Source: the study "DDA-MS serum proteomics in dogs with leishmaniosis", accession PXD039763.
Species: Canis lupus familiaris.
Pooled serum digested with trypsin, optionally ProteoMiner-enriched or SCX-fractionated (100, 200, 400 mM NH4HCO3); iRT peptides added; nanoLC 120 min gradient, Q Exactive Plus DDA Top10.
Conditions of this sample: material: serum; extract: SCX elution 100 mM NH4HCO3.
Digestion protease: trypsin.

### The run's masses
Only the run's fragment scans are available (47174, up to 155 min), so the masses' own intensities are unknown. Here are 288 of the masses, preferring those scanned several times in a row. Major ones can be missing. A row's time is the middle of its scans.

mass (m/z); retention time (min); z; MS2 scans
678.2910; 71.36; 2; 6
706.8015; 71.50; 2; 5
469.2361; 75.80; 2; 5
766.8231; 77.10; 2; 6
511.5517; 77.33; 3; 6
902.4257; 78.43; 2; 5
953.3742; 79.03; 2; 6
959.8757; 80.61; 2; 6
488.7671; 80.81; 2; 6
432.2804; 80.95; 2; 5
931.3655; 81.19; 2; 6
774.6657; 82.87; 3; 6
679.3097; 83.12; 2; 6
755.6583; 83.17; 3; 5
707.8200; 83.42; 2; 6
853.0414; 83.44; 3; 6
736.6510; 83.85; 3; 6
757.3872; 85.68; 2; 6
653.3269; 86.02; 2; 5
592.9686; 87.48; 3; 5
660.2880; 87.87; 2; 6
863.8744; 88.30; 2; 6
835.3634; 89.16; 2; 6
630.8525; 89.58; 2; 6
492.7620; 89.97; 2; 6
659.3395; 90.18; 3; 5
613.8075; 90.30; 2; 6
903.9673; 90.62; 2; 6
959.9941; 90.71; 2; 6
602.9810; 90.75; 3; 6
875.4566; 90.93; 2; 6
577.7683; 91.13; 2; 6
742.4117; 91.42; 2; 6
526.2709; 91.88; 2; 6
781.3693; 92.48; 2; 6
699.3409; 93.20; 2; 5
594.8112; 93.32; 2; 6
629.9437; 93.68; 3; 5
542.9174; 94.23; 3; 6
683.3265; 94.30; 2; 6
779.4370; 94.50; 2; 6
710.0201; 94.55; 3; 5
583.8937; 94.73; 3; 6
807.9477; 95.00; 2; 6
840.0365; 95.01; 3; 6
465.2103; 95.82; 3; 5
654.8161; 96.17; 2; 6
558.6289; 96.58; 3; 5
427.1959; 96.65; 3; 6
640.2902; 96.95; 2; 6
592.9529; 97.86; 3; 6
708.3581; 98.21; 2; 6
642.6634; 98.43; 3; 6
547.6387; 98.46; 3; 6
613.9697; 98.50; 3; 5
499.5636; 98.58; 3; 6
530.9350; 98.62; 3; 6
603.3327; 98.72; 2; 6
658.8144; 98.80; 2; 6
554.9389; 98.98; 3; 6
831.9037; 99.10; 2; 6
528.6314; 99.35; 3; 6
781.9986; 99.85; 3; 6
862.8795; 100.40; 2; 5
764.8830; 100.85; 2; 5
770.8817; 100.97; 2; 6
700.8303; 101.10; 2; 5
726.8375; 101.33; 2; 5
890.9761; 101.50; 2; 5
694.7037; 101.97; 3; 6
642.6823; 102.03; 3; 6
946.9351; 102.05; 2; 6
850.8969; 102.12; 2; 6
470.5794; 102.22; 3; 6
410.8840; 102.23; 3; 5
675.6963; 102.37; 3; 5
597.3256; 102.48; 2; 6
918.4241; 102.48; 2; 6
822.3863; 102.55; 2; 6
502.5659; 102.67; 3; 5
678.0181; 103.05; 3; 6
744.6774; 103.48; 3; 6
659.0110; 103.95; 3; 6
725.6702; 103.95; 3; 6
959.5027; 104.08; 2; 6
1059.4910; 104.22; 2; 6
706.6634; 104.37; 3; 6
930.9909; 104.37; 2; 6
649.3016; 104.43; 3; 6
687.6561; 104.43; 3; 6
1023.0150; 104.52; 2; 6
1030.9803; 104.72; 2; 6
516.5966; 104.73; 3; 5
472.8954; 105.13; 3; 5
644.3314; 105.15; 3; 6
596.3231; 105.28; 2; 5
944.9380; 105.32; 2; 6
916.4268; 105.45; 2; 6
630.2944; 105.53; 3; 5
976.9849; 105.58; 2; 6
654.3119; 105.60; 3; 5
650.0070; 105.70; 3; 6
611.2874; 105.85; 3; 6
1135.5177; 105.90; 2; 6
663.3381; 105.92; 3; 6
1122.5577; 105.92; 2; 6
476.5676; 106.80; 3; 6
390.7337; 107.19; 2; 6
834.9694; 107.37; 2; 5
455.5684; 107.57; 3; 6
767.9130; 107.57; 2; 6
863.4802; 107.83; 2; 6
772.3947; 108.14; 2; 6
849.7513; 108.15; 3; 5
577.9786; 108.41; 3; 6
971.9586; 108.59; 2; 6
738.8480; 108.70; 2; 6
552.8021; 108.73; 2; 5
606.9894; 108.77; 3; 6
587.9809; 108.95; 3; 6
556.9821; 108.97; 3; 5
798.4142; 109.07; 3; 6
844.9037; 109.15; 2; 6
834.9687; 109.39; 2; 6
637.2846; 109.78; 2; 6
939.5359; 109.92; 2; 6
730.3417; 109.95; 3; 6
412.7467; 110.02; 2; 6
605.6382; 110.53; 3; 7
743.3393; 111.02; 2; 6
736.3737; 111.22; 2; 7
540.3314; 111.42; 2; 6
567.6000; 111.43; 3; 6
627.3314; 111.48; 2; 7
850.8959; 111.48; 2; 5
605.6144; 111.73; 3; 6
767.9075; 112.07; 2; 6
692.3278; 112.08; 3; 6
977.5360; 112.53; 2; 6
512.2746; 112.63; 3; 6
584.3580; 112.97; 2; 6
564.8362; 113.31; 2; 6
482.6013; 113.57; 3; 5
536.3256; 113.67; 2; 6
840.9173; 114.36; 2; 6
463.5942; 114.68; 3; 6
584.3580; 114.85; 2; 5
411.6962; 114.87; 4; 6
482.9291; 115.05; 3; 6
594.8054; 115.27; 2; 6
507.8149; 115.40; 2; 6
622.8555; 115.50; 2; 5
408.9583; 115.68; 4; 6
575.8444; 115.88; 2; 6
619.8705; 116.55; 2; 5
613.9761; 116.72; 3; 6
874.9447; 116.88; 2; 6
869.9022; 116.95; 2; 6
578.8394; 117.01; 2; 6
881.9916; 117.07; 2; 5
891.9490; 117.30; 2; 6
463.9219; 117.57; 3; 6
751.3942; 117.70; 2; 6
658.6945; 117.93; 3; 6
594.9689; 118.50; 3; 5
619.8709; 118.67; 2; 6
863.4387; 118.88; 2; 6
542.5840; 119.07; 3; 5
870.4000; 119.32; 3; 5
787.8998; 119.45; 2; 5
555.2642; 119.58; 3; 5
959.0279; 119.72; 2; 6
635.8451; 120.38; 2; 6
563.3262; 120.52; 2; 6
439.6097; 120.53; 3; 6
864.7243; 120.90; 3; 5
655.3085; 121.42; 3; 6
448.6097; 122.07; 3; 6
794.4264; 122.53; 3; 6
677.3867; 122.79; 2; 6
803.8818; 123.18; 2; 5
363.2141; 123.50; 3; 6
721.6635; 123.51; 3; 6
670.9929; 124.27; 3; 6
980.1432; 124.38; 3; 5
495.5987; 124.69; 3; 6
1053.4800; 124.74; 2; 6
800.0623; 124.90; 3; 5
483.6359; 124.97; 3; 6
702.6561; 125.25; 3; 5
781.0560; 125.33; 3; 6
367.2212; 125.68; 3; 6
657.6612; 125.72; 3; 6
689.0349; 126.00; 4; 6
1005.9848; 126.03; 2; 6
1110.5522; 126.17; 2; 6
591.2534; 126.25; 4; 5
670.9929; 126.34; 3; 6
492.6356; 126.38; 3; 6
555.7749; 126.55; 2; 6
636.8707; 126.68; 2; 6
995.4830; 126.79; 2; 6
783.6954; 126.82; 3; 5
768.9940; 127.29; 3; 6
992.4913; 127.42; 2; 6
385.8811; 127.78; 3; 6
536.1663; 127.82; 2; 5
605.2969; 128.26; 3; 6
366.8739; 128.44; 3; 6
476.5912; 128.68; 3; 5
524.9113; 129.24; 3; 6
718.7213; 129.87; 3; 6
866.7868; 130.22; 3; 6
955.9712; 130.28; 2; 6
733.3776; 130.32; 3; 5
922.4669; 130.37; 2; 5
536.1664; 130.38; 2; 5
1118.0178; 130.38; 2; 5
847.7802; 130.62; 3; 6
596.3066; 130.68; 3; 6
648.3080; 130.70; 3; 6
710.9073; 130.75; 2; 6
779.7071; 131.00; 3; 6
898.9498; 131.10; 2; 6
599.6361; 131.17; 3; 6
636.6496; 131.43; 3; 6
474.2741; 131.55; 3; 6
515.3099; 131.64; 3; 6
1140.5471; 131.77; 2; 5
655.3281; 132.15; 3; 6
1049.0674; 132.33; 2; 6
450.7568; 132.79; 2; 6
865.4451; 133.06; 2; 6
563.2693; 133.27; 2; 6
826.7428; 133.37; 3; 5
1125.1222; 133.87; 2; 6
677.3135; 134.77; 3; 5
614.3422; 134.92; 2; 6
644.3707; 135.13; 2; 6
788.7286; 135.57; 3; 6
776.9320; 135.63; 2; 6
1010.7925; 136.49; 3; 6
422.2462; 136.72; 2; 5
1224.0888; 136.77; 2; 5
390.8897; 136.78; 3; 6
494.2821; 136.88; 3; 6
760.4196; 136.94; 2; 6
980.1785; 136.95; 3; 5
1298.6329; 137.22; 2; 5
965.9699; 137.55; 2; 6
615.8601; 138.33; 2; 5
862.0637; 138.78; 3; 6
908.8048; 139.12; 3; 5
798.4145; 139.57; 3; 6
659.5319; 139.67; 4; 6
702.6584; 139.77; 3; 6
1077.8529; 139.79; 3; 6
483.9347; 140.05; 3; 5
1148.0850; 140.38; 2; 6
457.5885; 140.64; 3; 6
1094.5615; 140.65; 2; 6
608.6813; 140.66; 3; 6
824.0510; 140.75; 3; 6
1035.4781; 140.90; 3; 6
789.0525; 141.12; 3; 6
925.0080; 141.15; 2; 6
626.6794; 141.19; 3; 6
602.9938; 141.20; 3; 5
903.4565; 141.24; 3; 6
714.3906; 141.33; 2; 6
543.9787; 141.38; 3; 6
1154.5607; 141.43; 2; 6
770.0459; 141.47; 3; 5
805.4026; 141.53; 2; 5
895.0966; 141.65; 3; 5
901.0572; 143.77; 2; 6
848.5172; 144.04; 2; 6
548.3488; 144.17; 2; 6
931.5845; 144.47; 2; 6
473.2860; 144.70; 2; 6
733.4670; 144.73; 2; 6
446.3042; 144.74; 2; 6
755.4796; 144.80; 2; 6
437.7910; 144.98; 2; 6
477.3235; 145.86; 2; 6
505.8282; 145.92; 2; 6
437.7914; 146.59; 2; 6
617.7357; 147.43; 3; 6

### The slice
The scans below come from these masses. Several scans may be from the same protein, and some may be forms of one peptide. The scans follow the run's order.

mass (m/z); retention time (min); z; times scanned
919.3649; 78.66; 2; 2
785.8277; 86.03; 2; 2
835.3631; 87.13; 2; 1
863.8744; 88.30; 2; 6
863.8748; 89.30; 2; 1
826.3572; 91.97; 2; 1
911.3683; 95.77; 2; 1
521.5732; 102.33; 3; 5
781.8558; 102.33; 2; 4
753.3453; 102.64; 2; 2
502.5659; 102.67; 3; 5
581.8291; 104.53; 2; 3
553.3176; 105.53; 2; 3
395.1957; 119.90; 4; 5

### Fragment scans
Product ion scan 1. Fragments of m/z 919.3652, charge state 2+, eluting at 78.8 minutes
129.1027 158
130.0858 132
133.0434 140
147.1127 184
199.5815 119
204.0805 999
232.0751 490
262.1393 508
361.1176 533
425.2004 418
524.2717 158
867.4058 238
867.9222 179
Match: C(+57.02)AEENC(+57.02)FM(+15.99)QQVYDK
Confidence: 0.90
Fragment matches: 147.1127 y1, 262.1393 y2, 425.2004 y3, 524.2717 y4, 232.0751 b2, 361.1176 b3, 129.1027 y1-H2O, 130.0858 y1-NH3, 133.0434 a1, 204.0805 a2

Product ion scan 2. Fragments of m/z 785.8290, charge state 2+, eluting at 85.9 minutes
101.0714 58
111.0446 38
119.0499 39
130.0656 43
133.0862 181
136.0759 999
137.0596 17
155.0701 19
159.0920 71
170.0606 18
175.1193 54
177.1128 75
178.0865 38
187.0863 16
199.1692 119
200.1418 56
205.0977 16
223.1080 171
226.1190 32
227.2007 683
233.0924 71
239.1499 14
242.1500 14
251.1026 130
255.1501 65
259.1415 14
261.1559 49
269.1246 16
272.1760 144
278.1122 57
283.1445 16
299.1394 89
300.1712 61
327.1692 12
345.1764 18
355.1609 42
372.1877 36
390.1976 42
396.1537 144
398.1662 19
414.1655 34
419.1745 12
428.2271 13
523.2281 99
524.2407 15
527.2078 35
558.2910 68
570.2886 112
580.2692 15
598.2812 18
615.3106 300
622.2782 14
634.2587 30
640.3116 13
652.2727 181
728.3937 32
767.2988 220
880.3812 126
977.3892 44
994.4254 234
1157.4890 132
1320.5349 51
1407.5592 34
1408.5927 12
Match: YSYYNLDESC(+57.02)TR
Confidence: 0.99
Fragment matches: 175.1193 y1, 523.2281 y4, 652.2727 y5, 767.2988 y6, 880.3812 y7, 994.4254 y8, 1157.4890 y9, 251.1026 b2, 414.1655 b3, 259.1415 y2-NH3, 419.1745 y3-NH3, 634.2587 y5-H2O, 977.3892 y8-NH3, 233.0924 b2-H2O, 396.1537 b3-H2O, 223.1080 a2, 278.1122 internal YN, 136.0759 imm(Y)

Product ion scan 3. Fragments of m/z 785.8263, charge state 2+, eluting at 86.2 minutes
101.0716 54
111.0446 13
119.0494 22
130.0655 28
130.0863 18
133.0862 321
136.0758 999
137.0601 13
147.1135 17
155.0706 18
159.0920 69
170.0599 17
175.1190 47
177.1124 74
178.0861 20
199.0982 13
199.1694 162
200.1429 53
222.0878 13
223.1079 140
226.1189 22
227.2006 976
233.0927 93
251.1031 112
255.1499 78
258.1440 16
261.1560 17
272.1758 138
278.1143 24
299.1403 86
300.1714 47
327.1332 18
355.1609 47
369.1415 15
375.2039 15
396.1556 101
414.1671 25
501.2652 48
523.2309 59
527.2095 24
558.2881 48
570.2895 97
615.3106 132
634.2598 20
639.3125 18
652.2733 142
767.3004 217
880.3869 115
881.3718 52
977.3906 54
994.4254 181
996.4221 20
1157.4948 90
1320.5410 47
The same precursor as scan 2 and at about the same time. The peaks in common include that scan's b3, y1, y4, y5, y6, y7, y8 and y9.
Match: YSYYNLDESC(+57.02)TR
Confidence: 0.99
Fragment matches: 175.1190 y1, 523.2309 y4, 652.2733 y5, 767.3004 y6, 880.3869 y7, 994.4254 y8, 1157.4948 y9, 251.1031 b2, 414.1671 b3, 634.2598 y5-H2O, 233.0927 b2-H2O, 396.1556 b3-H2O, 223.1079 a2, 278.1143 internal YN, 299.1403 internal YY-CO, 327.1332 internal YY, 136.0758 imm(Y)

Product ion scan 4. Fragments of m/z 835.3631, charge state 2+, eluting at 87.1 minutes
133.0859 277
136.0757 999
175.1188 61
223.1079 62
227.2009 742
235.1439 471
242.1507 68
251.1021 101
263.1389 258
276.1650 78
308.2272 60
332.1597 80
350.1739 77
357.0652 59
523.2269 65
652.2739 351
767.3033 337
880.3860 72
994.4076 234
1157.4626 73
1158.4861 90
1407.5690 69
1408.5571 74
Against scan 2, the neutral mass is about 99.07 Da heavier. Shared peaks include that scan's y1, y4, y5, y6, y7 and y8. Moved by the same mass: that scan's b2 to 350.1739 (b3 here).
Match: VYSYYNLDESC(+57.02)TR
Confidence: 0.99
Fragment matches: 175.1188 y1, 276.1650 y2, 523.2269 y4, 652.2739 y5, 767.3033 y6, 880.3860 y7, 994.4076 y8, 1407.5690 y11, 263.1389 b2, 350.1739 b3, 332.1597 b3-H2O, 235.1439 a2, 223.1079 internal YS-CO, 251.1021 internal YS, 136.0757 imm(Y)

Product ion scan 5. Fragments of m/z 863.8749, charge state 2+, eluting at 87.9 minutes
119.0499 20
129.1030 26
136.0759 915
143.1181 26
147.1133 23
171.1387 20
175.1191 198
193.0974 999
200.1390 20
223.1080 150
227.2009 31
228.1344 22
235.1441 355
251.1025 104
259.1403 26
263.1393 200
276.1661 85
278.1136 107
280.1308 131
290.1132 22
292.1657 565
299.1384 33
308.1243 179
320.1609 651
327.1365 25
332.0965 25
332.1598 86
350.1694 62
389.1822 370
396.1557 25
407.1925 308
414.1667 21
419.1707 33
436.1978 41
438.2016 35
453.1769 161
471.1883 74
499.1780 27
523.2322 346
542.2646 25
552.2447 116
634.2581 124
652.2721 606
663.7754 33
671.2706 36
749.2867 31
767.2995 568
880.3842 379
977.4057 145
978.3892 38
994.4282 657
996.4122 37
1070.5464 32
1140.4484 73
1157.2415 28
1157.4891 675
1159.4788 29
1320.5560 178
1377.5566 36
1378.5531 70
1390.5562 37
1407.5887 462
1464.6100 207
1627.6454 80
Match: not identified

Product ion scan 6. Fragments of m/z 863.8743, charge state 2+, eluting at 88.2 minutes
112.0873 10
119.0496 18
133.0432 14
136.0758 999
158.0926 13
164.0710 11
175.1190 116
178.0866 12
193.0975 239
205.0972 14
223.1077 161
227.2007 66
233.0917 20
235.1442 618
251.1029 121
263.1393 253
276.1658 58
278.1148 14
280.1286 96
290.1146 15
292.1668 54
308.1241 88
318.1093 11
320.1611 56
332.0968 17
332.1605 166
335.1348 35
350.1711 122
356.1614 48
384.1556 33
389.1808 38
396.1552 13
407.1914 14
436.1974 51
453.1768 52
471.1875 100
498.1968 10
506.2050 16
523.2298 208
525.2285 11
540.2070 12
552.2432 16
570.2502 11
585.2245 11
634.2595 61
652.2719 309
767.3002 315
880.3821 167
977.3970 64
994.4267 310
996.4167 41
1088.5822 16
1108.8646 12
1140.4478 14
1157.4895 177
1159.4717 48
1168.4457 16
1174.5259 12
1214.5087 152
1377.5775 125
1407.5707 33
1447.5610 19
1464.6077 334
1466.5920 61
Match: no peptide assigned

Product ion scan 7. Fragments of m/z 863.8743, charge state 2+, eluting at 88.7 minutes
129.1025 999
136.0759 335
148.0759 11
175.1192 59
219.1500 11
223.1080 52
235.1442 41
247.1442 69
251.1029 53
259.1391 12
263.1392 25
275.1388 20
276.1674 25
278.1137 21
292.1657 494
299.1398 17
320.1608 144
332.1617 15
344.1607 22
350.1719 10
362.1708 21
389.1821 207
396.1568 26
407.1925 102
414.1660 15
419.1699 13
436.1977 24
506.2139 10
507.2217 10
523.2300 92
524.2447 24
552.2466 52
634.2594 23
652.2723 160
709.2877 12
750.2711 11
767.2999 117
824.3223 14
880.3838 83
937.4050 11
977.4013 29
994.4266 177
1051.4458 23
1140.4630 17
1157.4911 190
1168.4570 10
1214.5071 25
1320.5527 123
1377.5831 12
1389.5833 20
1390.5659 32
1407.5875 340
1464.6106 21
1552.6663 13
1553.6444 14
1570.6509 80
Relative to scan 4, this peptide measures about 57.02 Da heavier. Recurring here: scan 4's y1, y2, y4, y5, y6, y7, y8 and y11. Moved by the same mass: that scan's b2 to 320.1608, b3 to 407.1925.
Match: (+57.02)-VYSYYNLDESC(+57.02)TR
Confidence: 0.80
Fragment matches: 175.1192 y1, 276.1674 y2, 436.1977 y3, 523.2300 y4, 652.2723 y5, 767.2999 y6, 880.3838 y7, 994.4266 y8, 1157.4911 y9, 1320.5527 y10, 1407.5875 y11, 1570.6509 y12, 320.1608 b2, 407.1925 b3, 259.1391 y2-NH3, 419.1699 y3-NH3, 634.2594 y5-H2O, 750.2711 y6-NH3, 977.4013 y8-NH3, 1140.4630 y9-NH3, 1389.5833 y11-H2O, 1390.5659 y11-NH3, 389.1821 b3-H2O, 552.2466 b4-H2O, 129.1025 a1, 292.1657 a2, 223.1080 internal YS-CO, 251.1029 internal YS, 278.1137 internal YN, 396.1568 internal YSY-H2O, 414.1660 internal YSY, 136.0759 imm(Y)

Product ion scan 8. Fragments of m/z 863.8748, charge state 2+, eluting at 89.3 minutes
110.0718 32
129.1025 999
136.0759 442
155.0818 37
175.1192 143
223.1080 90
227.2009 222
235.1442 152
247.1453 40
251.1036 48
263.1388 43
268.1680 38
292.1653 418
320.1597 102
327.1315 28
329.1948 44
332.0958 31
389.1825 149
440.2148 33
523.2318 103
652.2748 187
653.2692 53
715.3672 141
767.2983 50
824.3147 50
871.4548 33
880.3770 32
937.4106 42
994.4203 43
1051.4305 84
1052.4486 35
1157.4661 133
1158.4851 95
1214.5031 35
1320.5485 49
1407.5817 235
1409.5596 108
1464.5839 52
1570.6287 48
Match: unidentified

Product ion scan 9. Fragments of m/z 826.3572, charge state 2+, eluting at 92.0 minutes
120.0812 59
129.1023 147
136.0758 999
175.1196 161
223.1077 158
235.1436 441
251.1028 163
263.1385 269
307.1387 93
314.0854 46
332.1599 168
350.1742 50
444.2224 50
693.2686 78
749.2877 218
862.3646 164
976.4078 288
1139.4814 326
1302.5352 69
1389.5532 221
Against scan 4, the neutral mass is about 18.01 Da lighter. Shared peaks include that scan's b2, b3 and y1. Shifted by that mass: scan 4's y6 to 749.2877, y7 to 862.3646, y8 to 976.4078, y11 to 1389.5532.
Match: VYSYYNLD(-18.01)ESC(+57.02)TR
Confidence: 0.55
Alternatives: VYSYYNLDES(-18.01)C(+57.02)TR (0.15); VYSYYNLDESC(+57.02)T(-18.01)R (0.15); VYSYYNLDE(-18.01)SC(+57.02)TR (0.05)
The fragments leave the site open.
Fragment matches, assuming the first: 175.1196 y1, 749.2877 y6, 862.3646 y7, 976.4078 y8, 1139.4814 y9, 1302.5352 y10, 1389.5532 y11, 263.1385 b2, 350.1742 b3, 332.1599 b3-H2O, 235.1436 a2, 223.1077 internal YS-CO, 251.1028 internal YS, 136.0758 imm(Y)

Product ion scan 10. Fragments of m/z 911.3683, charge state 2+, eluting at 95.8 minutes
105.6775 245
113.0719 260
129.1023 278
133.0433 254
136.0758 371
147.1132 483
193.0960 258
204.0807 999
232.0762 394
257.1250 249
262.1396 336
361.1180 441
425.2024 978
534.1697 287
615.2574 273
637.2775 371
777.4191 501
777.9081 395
Against scan 1, the neutral mass is about 15.99 Da lighter. The peaks in common include that scan's b2, b3, y1, y2 and y3.
Match: C(+57.02)AEENC(+57.02)FMQQVYDK
Confidence: 0.90
Fragment matches: 147.1132 y1, 262.1396 y2, 425.2024 y3, 232.0762 b2, 361.1180 b3, 129.1023 y1-H2O, 133.0433 a1, 204.0807 a2, 257.1250 internal QQ, 136.0758 imm(Y)

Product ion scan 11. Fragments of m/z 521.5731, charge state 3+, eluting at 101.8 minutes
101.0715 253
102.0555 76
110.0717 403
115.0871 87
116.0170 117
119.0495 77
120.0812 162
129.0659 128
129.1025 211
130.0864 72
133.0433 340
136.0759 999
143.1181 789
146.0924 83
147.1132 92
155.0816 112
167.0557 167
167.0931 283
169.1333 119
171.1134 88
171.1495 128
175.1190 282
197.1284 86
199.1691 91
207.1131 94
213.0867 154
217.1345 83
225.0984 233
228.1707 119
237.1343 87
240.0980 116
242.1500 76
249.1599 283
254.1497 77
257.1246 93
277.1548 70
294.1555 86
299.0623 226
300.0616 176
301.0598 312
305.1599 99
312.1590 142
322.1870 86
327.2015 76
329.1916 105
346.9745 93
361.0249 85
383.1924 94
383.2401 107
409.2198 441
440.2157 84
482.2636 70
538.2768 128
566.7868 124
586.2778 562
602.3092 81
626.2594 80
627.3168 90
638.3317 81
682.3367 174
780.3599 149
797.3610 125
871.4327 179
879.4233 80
Match: (+57.02)-ISHNQEDC(+57.02)ISFR
Confidence: 0.40
Alternatives: ISH(+57.02)NQEDC(+57.02)ISFR (0.20); ISHNQE(+57.02)DC(+57.02)ISFR (0.10)
The fragments leave the site open.
Fragment matches, assuming the first: 175.1190 y1, 322.1870 y2, 409.2198 y3, 682.3367 y5, 797.3610 y6, 171.1134 b1, 305.1599 y2-NH3, 143.1181 a1, 101.0715 imm(Q), 102.0555 imm(E), 110.0717 imm(H), 120.0812 imm(F), 133.0433 imm(C(cam))

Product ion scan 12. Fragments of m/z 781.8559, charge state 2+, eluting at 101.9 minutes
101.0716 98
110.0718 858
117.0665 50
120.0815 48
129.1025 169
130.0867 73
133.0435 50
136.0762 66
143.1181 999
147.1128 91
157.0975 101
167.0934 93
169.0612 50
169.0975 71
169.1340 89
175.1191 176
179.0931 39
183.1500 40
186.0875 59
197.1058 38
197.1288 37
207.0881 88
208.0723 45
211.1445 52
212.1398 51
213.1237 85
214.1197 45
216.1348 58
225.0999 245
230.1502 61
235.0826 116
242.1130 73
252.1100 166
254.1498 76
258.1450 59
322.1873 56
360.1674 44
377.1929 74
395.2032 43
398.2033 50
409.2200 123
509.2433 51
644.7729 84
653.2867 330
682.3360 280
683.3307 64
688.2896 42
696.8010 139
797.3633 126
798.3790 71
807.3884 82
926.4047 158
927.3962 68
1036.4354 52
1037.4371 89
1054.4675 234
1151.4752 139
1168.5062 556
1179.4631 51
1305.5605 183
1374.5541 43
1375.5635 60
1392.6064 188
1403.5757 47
Match: (+57.02)-ISHNQEDC(+57.02)ISFR
Confidence: 0.90
Fragment matches: 175.1191 y1, 322.1873 y2, 409.2200 y3, 682.3360 y5, 797.3633 y6, 926.4047 y7, 1054.4675 y8, 1168.5062 y9, 1305.5605 y10, 653.2867 y10(2+), 1392.6064 y11, 696.8010 y11(2+), 258.1450 b2, 395.2032 b3, 509.2433 b4, 1037.4371 y8-NH3, 1151.4752 y9-NH3, 644.7729 y10-NH3(2+), 1375.5635 y11-NH3, 688.2896 y11-NH3(2+), 377.1929 b3-H2O, 143.1181 a1, 230.1502 a2, 207.0881 internal SH-H2O, 225.0999 internal SH, 252.1100 internal HN, 101.0716 imm(Q), 110.0718 imm(H), 120.0815 imm(F), 133.0435 imm(C(cam))

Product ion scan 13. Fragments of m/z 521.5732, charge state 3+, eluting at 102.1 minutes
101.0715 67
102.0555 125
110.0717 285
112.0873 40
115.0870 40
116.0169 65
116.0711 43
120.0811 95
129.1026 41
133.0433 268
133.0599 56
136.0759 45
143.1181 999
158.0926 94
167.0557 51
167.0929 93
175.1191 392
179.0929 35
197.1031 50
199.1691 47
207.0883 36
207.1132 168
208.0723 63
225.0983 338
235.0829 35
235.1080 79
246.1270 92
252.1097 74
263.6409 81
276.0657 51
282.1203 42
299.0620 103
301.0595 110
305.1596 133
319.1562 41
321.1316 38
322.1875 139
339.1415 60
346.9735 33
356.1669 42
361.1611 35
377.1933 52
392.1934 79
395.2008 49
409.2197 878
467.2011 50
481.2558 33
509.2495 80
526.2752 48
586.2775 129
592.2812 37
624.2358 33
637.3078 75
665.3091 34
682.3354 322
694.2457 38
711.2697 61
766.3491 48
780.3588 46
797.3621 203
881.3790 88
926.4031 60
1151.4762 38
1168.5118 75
Match: (+57.02)-ISHNQEDC(+57.02)ISFR
Confidence: 0.50
Alternatives: ISH(+57.02)NQEDC(+57.02)ISFR (0.25)
The fragments leave the site open.
Fragment matches, assuming the first: 175.1191 y1, 322.1875 y2, 409.2197 y3, 682.3354 y5, 797.3621 y6, 926.4031 y7, 1168.5118 y9, 395.2008 b3, 509.2495 b4, 637.3078 b5, 319.1562 b5(2+), 766.3491 b6, 881.3790 b7, 158.0926 y1-NH3, 305.1596 y2-NH3, 392.1934 y3-NH3, 665.3091 y5-NH3, 1151.4762 y9-NH3, 377.1933 b3-H2O, 143.1181 a1, 481.2558 a4, 197.1031 internal SH-CO, 207.0883 internal SH-H2O, 207.1132 internal SF-CO, 225.0983 internal SH, 235.1080 internal SF, 252.1097 internal HN, 276.0657 internal DC(+57.02), 321.1316 internal SHN-H2O, 339.1415 internal SHN, 467.2011 internal SHNQ, 101.0715 imm(Q), 102.0555 imm(E), 110.0717 imm(H), 112.0873 imm(R-NH3), 120.0811 imm(F), 133.0433 imm(C(cam))

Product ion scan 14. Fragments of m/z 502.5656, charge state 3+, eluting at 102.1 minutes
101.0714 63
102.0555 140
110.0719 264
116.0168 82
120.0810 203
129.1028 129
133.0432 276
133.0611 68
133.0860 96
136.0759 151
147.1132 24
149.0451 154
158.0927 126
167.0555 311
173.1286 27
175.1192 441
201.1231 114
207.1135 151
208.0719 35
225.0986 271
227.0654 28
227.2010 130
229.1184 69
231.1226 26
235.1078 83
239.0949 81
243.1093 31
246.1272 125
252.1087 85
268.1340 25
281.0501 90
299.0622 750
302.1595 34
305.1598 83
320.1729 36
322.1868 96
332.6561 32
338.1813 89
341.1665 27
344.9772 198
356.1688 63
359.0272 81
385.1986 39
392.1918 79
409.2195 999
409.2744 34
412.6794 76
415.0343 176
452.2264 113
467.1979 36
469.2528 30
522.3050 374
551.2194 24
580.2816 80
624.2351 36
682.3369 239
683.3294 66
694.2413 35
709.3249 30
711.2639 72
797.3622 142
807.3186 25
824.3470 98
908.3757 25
Compared with scan 12, this peptide measures about 57.02 Da lighter. Recurring here: that scan's y1, y2, y3, y5 and y6. Moved by the same mass: that scan's b2 to 201.1231, b3 to 338.1813, b4 to 452.2264.
Match: ISHNQEDC(+57.02)ISFR
Confidence: 0.99
Fragment matches: 175.1192 y1, 322.1868 y2, 409.2195 y3, 522.3050 y4, 682.3369 y5, 797.3622 y6, 201.1231 b2, 338.1813 b3, 452.2264 b4, 580.2816 b5, 709.3249 b6, 824.3470 b7, 412.6794 b7(2+), 158.0927 y1-NH3, 305.1598 y2-NH3, 392.1918 y3-NH3, 320.1729 b3-H2O, 807.3186 b7-NH3, 173.1286 a2, 207.1135 internal SF-CO, 225.0986 internal SH, 235.1078 internal SF, 243.1093 internal NQ, 252.1087 internal HN, 467.1979 internal SHNQ, 101.0714 imm(Q), 102.0555 imm(E), 110.0719 imm(H), 120.0810 imm(F), 133.0432 imm(C(cam))

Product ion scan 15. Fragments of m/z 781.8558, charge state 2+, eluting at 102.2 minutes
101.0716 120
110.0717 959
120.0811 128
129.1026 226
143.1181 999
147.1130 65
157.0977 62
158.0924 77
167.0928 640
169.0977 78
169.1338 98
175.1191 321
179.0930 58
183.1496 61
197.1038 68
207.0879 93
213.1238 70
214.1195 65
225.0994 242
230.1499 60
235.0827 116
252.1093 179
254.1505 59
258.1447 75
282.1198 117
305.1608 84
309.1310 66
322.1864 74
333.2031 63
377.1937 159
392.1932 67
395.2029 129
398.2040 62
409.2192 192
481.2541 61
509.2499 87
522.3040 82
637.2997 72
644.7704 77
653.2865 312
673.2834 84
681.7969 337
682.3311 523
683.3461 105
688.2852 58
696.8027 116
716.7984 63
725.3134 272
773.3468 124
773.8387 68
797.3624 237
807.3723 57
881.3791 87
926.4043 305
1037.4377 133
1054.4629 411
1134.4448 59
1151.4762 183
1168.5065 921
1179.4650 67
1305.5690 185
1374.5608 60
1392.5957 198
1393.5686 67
Same precursor as scan 12 and at about the same time. The peaks in common include scan 12's y6, y7, y8, y9, y10, y10(2+), y11 and y11(2+).
Match: (+57.02)-ISHNQEDC(+57.02)ISFR
Confidence: 0.90
Fragment matches: 175.1191 y1, 322.1864 y2, 409.2192 y3, 522.3040 y4, 682.3311 y5, 797.3624 y6, 926.4043 y7, 1054.4629 y8, 1168.5065 y9, 1305.5690 y10, 653.2865 y10(2+), 1392.5957 y11, 696.8027 y11(2+), 258.1447 b2, 395.2029 b3, 509.2499 b4, 637.2997 b5, 881.3791 b7, 158.0924 y1-NH3, 305.1608 y2-NH3, 392.1932 y3-NH3, 1037.4377 y8-NH3, 1151.4762 y9-NH3, 644.7704 y10-NH3(2+), 688.2852 y11-NH3(2+), 377.1937 b3-H2O, 143.1181 a1, 230.1499 a2, 481.2541 a4, 773.3468 precursor-NH3(2+), 197.1038 internal SH-CO, 207.0879 internal SH-H2O, 225.0994 internal SH, 252.1093 internal HN, 101.0716 imm(Q), 110.0717 imm(H), 120.0811 imm(F)

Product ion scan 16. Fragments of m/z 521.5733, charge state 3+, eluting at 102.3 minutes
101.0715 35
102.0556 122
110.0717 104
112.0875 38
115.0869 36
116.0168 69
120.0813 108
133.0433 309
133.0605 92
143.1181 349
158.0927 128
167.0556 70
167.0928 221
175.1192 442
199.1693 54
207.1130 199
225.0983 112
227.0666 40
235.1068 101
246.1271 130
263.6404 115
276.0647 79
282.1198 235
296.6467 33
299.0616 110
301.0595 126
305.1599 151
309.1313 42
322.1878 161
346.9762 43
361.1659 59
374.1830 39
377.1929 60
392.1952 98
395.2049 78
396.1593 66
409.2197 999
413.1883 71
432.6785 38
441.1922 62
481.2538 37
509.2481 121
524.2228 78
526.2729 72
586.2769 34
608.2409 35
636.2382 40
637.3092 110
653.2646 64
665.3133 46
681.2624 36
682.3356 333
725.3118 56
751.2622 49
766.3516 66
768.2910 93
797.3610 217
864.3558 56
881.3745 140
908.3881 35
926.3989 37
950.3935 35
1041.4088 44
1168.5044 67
The same neutral mass as scan 12, at another charge and at about the same time. A modification may sit on another residue here, which would move the fragments between the two sites. The peaks in common include scan 12's b4, y1, y2, y3, y5, y6, y7 and y9.
Match: ISH(+57.02)NQEDC(+57.02)ISFR
Confidence: 0.55
Alternatives: (+57.02)-ISHNQEDC(+57.02)ISFR (0.15)
The fragments leave the site open.
Fragment matches, assuming the first: 175.1192 y1, 322.1878 y2, 409.2197 y3, 682.3356 y5, 797.3610 y6, 926.3989 y7, 1168.5044 y9, 725.3118 y11(2+), 395.2049 b3, 509.2481 b4, 637.3092 b5, 766.3516 b6, 881.3745 b7, 441.1922 b7(2+), 1041.4088 b8, 158.0927 y1-NH3, 305.1599 y2-NH3, 392.1952 y3-NH3, 665.3133 y5-NH3, 908.3881 y7-H2O, 377.1929 b3-H2O, 864.3558 b7-NH3, 432.6785 b7-NH3(2+), 481.2538 a4, 207.1130 internal SF-CO, 235.1068 internal SF, 276.0647 internal DC(+57.02), 282.1198 internal SH(+57.02), 309.1313 internal H(+57.02)N, 524.2228 internal SH(+57.02)NQ, 101.0715 imm(Q), 102.0556 imm(E), 110.0717 imm(H), 112.0875 imm(R-NH3), 120.0813 imm(F), 133.0433 imm(C(cam))

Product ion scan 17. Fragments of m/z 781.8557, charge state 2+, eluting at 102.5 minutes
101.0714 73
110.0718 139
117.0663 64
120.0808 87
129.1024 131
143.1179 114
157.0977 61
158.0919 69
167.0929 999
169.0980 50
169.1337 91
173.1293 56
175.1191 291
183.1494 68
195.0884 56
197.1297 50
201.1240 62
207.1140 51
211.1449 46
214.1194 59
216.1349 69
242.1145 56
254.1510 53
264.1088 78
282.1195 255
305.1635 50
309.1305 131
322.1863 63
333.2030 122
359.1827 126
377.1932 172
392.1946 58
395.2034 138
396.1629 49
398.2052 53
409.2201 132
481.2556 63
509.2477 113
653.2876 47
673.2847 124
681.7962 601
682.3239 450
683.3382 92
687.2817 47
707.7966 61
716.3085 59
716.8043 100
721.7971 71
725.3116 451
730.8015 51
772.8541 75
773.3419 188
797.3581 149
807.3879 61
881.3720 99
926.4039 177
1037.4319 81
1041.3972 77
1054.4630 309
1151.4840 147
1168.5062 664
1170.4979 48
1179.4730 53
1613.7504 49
The same precursor as scan 15 and at about the same time. A modification may sit on another residue here, which would move the fragments between the two sites. The peaks in common include that scan's b7, y1, y2, y3, y6, y7, y8 and y9.
Match: ISH(+57.02)NQEDC(+57.02)ISFR
Confidence: 0.90
Fragment matches: 175.1191 y1, 322.1863 y2, 409.2201 y3, 797.3581 y6, 926.4039 y7, 1054.4630 y8, 1168.5062 y9, 681.7962 y10(2+), 725.3116 y11(2+), 201.1240 b2, 395.2034 b3, 509.2477 b4, 881.3720 b7, 1041.3972 b8, 158.0919 y1-NH3, 305.1635 y2-NH3, 392.1946 y3-NH3, 1037.4319 y8-NH3, 1151.4840 y9-NH3, 673.2847 y10-NH3(2+), 716.3085 y11-H2O(2+), 716.8043 y11-NH3(2+), 377.1932 b3-H2O, 173.1293 a2, 772.8541 precursor-H2O(2+), 773.3419 precursor-NH3(2+), 264.1088 internal SH(+57.02)-H2O, 282.1195 internal SH(+57.02), 309.1305 internal H(+57.02)N, 396.1629 internal SH(+57.02)N, 101.0714 imm(Q), 110.0718 imm(H), 120.0808 imm(F)

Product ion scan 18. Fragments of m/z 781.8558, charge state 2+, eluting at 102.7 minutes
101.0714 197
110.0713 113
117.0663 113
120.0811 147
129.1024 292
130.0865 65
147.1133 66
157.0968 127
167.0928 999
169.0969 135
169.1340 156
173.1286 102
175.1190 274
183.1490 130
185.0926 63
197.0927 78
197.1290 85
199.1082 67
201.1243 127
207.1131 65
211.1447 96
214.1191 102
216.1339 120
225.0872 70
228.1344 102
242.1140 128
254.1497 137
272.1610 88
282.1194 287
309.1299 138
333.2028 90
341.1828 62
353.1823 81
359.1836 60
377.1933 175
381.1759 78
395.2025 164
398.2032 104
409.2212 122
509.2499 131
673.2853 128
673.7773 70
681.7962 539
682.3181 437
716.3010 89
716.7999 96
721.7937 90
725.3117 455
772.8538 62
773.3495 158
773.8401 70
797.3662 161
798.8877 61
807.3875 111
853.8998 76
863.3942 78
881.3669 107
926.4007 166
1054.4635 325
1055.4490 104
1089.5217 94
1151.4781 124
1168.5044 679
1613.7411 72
Same precursor as scan 15. A modification may sit on another residue here, which would move the fragments between the two sites. The peaks in common include scan 15's b4, b7, y1, y3, y6, y7, y8 and y9.
Match: ISH(+57.02)NQEDC(+57.02)ISFR
Confidence: 0.90
Fragment matches: 175.1190 y1, 409.2212 y3, 797.3662 y6, 926.4007 y7, 1054.4635 y8, 1168.5044 y9, 681.7962 y10(2+), 725.3117 y11(2+), 201.1243 b2, 395.2025 b3, 509.2499 b4, 881.3669 b7, 1151.4781 y9-NH3, 673.2853 y10-NH3(2+), 716.3010 y11-H2O(2+), 716.7999 y11-NH3(2+), 377.1933 b3-H2O, 173.1286 a2, 772.8538 precursor-H2O(2+), 773.3495 precursor-NH3(2+), 282.1194 internal SH(+57.02), 309.1299 internal H(+57.02)N, 101.0714 imm(Q), 110.0713 imm(H), 120.0811 imm(F)

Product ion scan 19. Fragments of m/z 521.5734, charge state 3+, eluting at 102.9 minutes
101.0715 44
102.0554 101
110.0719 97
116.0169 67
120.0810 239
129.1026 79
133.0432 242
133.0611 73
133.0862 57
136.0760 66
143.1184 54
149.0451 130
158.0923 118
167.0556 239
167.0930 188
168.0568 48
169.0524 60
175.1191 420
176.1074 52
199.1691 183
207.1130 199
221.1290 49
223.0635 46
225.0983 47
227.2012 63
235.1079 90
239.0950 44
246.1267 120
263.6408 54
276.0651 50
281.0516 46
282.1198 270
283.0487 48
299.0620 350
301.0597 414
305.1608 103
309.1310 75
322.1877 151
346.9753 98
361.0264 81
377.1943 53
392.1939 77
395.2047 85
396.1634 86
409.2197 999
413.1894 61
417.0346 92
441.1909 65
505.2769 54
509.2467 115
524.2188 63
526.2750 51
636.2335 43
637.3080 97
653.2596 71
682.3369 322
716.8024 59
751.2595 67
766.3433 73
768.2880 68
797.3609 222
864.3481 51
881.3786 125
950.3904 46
Match: (+57.02)-ISHNQEDC(+57.02)ISFR
Confidence: 0.40
Alternatives: ISH(+57.02)NQEDC(+57.02)ISFR (0.30)
The fragments leave the site open.
Fragment matches, assuming the first: 175.1191 y1, 322.1877 y2, 409.2197 y3, 682.3369 y5, 797.3609 y6, 395.2047 b3, 509.2467 b4, 637.3080 b5, 766.3433 b6, 881.3786 b7, 441.1909 b7(2+), 158.0923 y1-NH3, 305.1608 y2-NH3, 392.1939 y3-NH3, 505.2769 y4-NH3, 377.1943 b3-H2O, 864.3481 b7-NH3, 143.1184 a1, 207.1130 internal SF-CO, 225.0983 internal SH, 235.1079 internal SF, 276.0651 internal DC(+57.02), 101.0715 imm(Q), 102.0554 imm(E), 110.0719 imm(H), 120.0810 imm(F), 133.0432 imm(C(cam))

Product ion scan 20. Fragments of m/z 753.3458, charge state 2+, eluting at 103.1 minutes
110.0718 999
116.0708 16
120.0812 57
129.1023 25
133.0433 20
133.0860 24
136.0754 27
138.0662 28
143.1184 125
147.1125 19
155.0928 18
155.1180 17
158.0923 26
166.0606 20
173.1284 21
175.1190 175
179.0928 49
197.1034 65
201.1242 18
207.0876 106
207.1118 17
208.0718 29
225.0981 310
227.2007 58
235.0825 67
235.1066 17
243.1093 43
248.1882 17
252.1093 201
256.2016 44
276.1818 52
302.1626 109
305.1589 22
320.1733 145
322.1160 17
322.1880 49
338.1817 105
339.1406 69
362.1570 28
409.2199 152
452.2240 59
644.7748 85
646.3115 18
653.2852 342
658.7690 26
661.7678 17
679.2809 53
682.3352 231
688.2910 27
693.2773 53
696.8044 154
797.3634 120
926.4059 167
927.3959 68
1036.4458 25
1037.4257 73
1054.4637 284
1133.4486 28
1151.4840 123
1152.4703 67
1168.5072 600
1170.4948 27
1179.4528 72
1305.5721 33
Same neutral mass as scan 14, in a different charge state. Shared peaks include scan 14's b2, b3, b4, y1, y2, y3, y5 and y6.
Match: ISHNQEDC(+57.02)ISFR
Confidence: 0.99
Fragment matches: 175.1190 y1, 322.1880 y2, 409.2199 y3, 682.3352 y5, 797.3634 y6, 926.4059 y7, 1054.4637 y8, 1168.5072 y9, 1305.5721 y10, 653.2852 y10(2+), 696.8044 y11(2+), 201.1242 b2, 338.1817 b3, 452.2240 b4, 158.0923 y1-NH3, 305.1589 y2-NH3, 1036.4458 y8-H2O, 1151.4840 y9-NH3, 644.7748 y10-NH3(2+), 688.2910 y11-NH3(2+), 320.1733 b3-H2O, 173.1284 a2, 197.1034 internal SH-CO, 207.0876 internal SH-H2O, 207.1118 internal SF-CO, 225.0981 internal SH, 235.1066 internal SF, 243.1093 internal NQ, 252.1093 internal HN, 339.1406 internal SHN, 110.0718 imm(H), 120.0812 imm(F), 133.0433 imm(C(cam))

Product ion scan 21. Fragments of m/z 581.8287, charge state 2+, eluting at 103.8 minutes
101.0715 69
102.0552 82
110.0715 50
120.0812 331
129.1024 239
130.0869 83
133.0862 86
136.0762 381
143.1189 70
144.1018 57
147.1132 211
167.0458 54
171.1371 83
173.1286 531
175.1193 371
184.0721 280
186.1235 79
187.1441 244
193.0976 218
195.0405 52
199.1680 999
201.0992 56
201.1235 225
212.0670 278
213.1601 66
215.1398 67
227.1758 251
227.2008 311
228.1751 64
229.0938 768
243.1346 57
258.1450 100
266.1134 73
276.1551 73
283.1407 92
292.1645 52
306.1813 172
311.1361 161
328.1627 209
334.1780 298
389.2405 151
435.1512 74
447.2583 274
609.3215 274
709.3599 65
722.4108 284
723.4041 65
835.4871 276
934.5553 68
Match: no reliable match

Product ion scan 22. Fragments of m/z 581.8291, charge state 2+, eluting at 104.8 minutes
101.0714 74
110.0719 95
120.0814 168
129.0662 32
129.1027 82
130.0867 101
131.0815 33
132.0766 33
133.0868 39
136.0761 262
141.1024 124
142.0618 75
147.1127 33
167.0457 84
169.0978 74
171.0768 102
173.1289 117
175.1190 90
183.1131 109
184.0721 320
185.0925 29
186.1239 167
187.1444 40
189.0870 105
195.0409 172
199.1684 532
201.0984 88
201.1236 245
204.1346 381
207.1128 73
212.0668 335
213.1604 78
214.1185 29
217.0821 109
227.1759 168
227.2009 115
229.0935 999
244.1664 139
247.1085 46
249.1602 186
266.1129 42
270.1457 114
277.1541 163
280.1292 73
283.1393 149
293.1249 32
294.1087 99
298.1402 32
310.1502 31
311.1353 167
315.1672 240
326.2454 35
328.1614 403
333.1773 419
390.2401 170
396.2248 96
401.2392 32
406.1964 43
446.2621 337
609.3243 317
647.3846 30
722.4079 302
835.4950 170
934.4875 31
Match: NNVILYLE(+57.02)K
Confidence: 0.75
Fragment matches: 147.1127 y1, 333.1773 y2, 446.2621 y3, 609.3243 y4, 722.4079 y5, 835.4950 y6, 229.0935 b2, 328.1614 b3, 129.1027 y1-H2O, 130.0867 y1-NH3, 315.1672 y2-H2O, 212.0668 b2-NH3, 310.1502 b3-H2O, 311.1353 b3-NH3, 201.0984 a2, 186.1239 internal NV-CO, 213.1604 internal VI, 214.1185 internal NV, 227.1759 internal IL, 249.1602 internal LY-CO, 277.1541 internal LY, 326.2454 internal VIL, 390.2401 internal ILY, 136.0761 imm(Y)

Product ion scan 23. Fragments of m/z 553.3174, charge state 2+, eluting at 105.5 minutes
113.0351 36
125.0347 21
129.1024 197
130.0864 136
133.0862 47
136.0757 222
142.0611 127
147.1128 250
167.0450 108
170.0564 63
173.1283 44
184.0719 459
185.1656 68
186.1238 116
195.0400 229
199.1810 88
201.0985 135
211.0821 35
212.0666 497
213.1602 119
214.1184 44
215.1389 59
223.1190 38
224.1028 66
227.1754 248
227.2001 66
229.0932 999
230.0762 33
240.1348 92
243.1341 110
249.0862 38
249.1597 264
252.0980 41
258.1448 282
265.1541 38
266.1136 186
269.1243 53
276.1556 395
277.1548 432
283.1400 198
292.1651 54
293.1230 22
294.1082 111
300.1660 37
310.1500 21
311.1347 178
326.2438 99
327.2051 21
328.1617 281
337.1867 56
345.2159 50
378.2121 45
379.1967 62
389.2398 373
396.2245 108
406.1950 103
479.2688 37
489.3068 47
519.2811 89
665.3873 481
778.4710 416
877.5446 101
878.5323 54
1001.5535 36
Match: NNVILYLEK
Confidence: 0.99
Fragment matches: 147.1128 y1, 276.1556 y2, 389.2398 y3, 665.3873 y5, 778.4710 y6, 877.5446 y7, 229.0932 b2, 328.1617 b3, 129.1024 y1-H2O, 130.0864 y1-NH3, 258.1448 y2-H2O, 211.0821 b2-H2O, 212.0666 b2-NH3, 310.1500 b3-H2O, 311.1347 b3-NH3, 201.0985 a2, 300.1660 a3, 185.1656 internal VI-CO, 186.1238 internal NV-CO, 199.1810 internal IL-CO, 213.1602 internal VI, 214.1184 internal NV, 215.1389 internal LE-CO, 227.1754 internal IL, 243.1341 internal LE, 249.1597 internal LY-CO, 277.1548 internal LY, 326.2438 internal VIL, 327.2051 internal NVI, 406.1950 internal YLE, 489.3068 internal VILY, 519.2811 internal LYLE, 136.0757 imm(Y)

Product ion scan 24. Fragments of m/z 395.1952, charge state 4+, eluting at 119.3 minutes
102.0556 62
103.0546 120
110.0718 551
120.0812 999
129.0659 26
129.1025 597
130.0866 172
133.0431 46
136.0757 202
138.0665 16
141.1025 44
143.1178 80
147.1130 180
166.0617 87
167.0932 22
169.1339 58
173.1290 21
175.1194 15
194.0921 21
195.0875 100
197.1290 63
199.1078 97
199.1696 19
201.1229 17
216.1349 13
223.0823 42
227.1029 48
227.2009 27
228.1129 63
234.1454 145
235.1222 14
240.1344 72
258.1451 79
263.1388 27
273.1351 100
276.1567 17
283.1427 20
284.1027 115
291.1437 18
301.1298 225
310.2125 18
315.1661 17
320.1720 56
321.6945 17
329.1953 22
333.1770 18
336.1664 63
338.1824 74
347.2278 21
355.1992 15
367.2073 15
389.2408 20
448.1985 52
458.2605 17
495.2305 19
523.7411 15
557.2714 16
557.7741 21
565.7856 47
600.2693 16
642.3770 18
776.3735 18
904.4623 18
Match: FYHPEKEDGQLSK
Confidence: 0.90
Fragment matches: 147.1130 y1, 234.1454 y2, 347.2278 y3, 776.3735 y7, 904.4623 y8, 565.7856 y10(2+), 448.1985 b3, 523.7411 b8(2+), 129.1025 y1-H2O, 130.0866 y1-NH3, 216.1349 y2-H2O, 458.2605 y4-NH3, 258.1451 y5-NH3(2+), 315.1661 y6-H2O(2+), 557.2714 y10-NH3(2+), 283.1427 a2, 173.1290 internal LS-CO, 199.1078 internal PE-CO, 201.1229 internal LS, 227.1029 internal PE, 273.1351 internal YH-CO, 301.1298 internal YH, 355.1992 internal PEK, 102.0556 imm(E), 110.0718 imm(H), 120.0812 imm(F), 136.0757 imm(Y), 557.7741 y10-NH3(2+) M+1

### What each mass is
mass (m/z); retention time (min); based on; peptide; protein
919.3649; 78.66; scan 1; C(+57.02)AEENC(+57.02)FM(+15.99)QQVYDK; Complement C3 (A0A8C0NYP3)
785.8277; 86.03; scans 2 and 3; YSYYNLDESC(+57.02)TR; Complement C3 (A0A8C0NYP3)
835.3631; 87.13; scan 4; VYSYYNLDESC(+57.02)TR; Complement C3 (A0A8C0NYP3)
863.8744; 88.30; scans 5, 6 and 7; (+57.02)-VYSYYNLDESC(+57.02)TR (uncertain); Complement C3 (A0A8C0NYP3), if the peptide is right
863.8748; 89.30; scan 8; unassigned; -
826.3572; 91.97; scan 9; VYSYYNLD(-18.01)ESC(+57.02)TR (site uncertain); Complement C3 (A0A8C0NYP3)
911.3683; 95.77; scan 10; C(+57.02)AEENC(+57.02)FMQQVYDK; Complement C3 (A0A8C0NYP3)
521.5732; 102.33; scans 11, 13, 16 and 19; ISH(+57.02)NQEDC(+57.02)ISFR (uncertain); Complement C3 (A0A8C0NYP3), if the peptide is right
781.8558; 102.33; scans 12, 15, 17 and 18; ISH(+57.02)NQEDC(+57.02)ISFR; Complement C3 (A0A8C0NYP3)
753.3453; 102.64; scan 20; ISHNQEDC(+57.02)ISFR; Complement C3 (A0A8C0NYP3)
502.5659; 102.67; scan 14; ISHNQEDC(+57.02)ISFR; Complement C3 (A0A8C0NYP3)
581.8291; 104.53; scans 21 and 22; NNVILYLE(+57.02)K (uncertain); Complement C3 (A0A8C0NYP3), if the peptide is right
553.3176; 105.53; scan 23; NNVILYLEK; Complement C3 (A0A8C0NYP3)
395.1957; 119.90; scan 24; FYHPEKEDGQLSK; Complement C3 (A0A8C0NYP3)

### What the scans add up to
- Scans 1, 2, 3, 4, 9, 10, 12, 14, 15, 17, 18, 20, 23 and 24: 6 peptides of Complement C3 (C3, A0A8C0NYP3). These scans cover residues 1492-1512, 1529-1554 and 1563-1576 of its 1713 residues. Scans 7, 11, 13, 16, 19 and 22 may belong here too.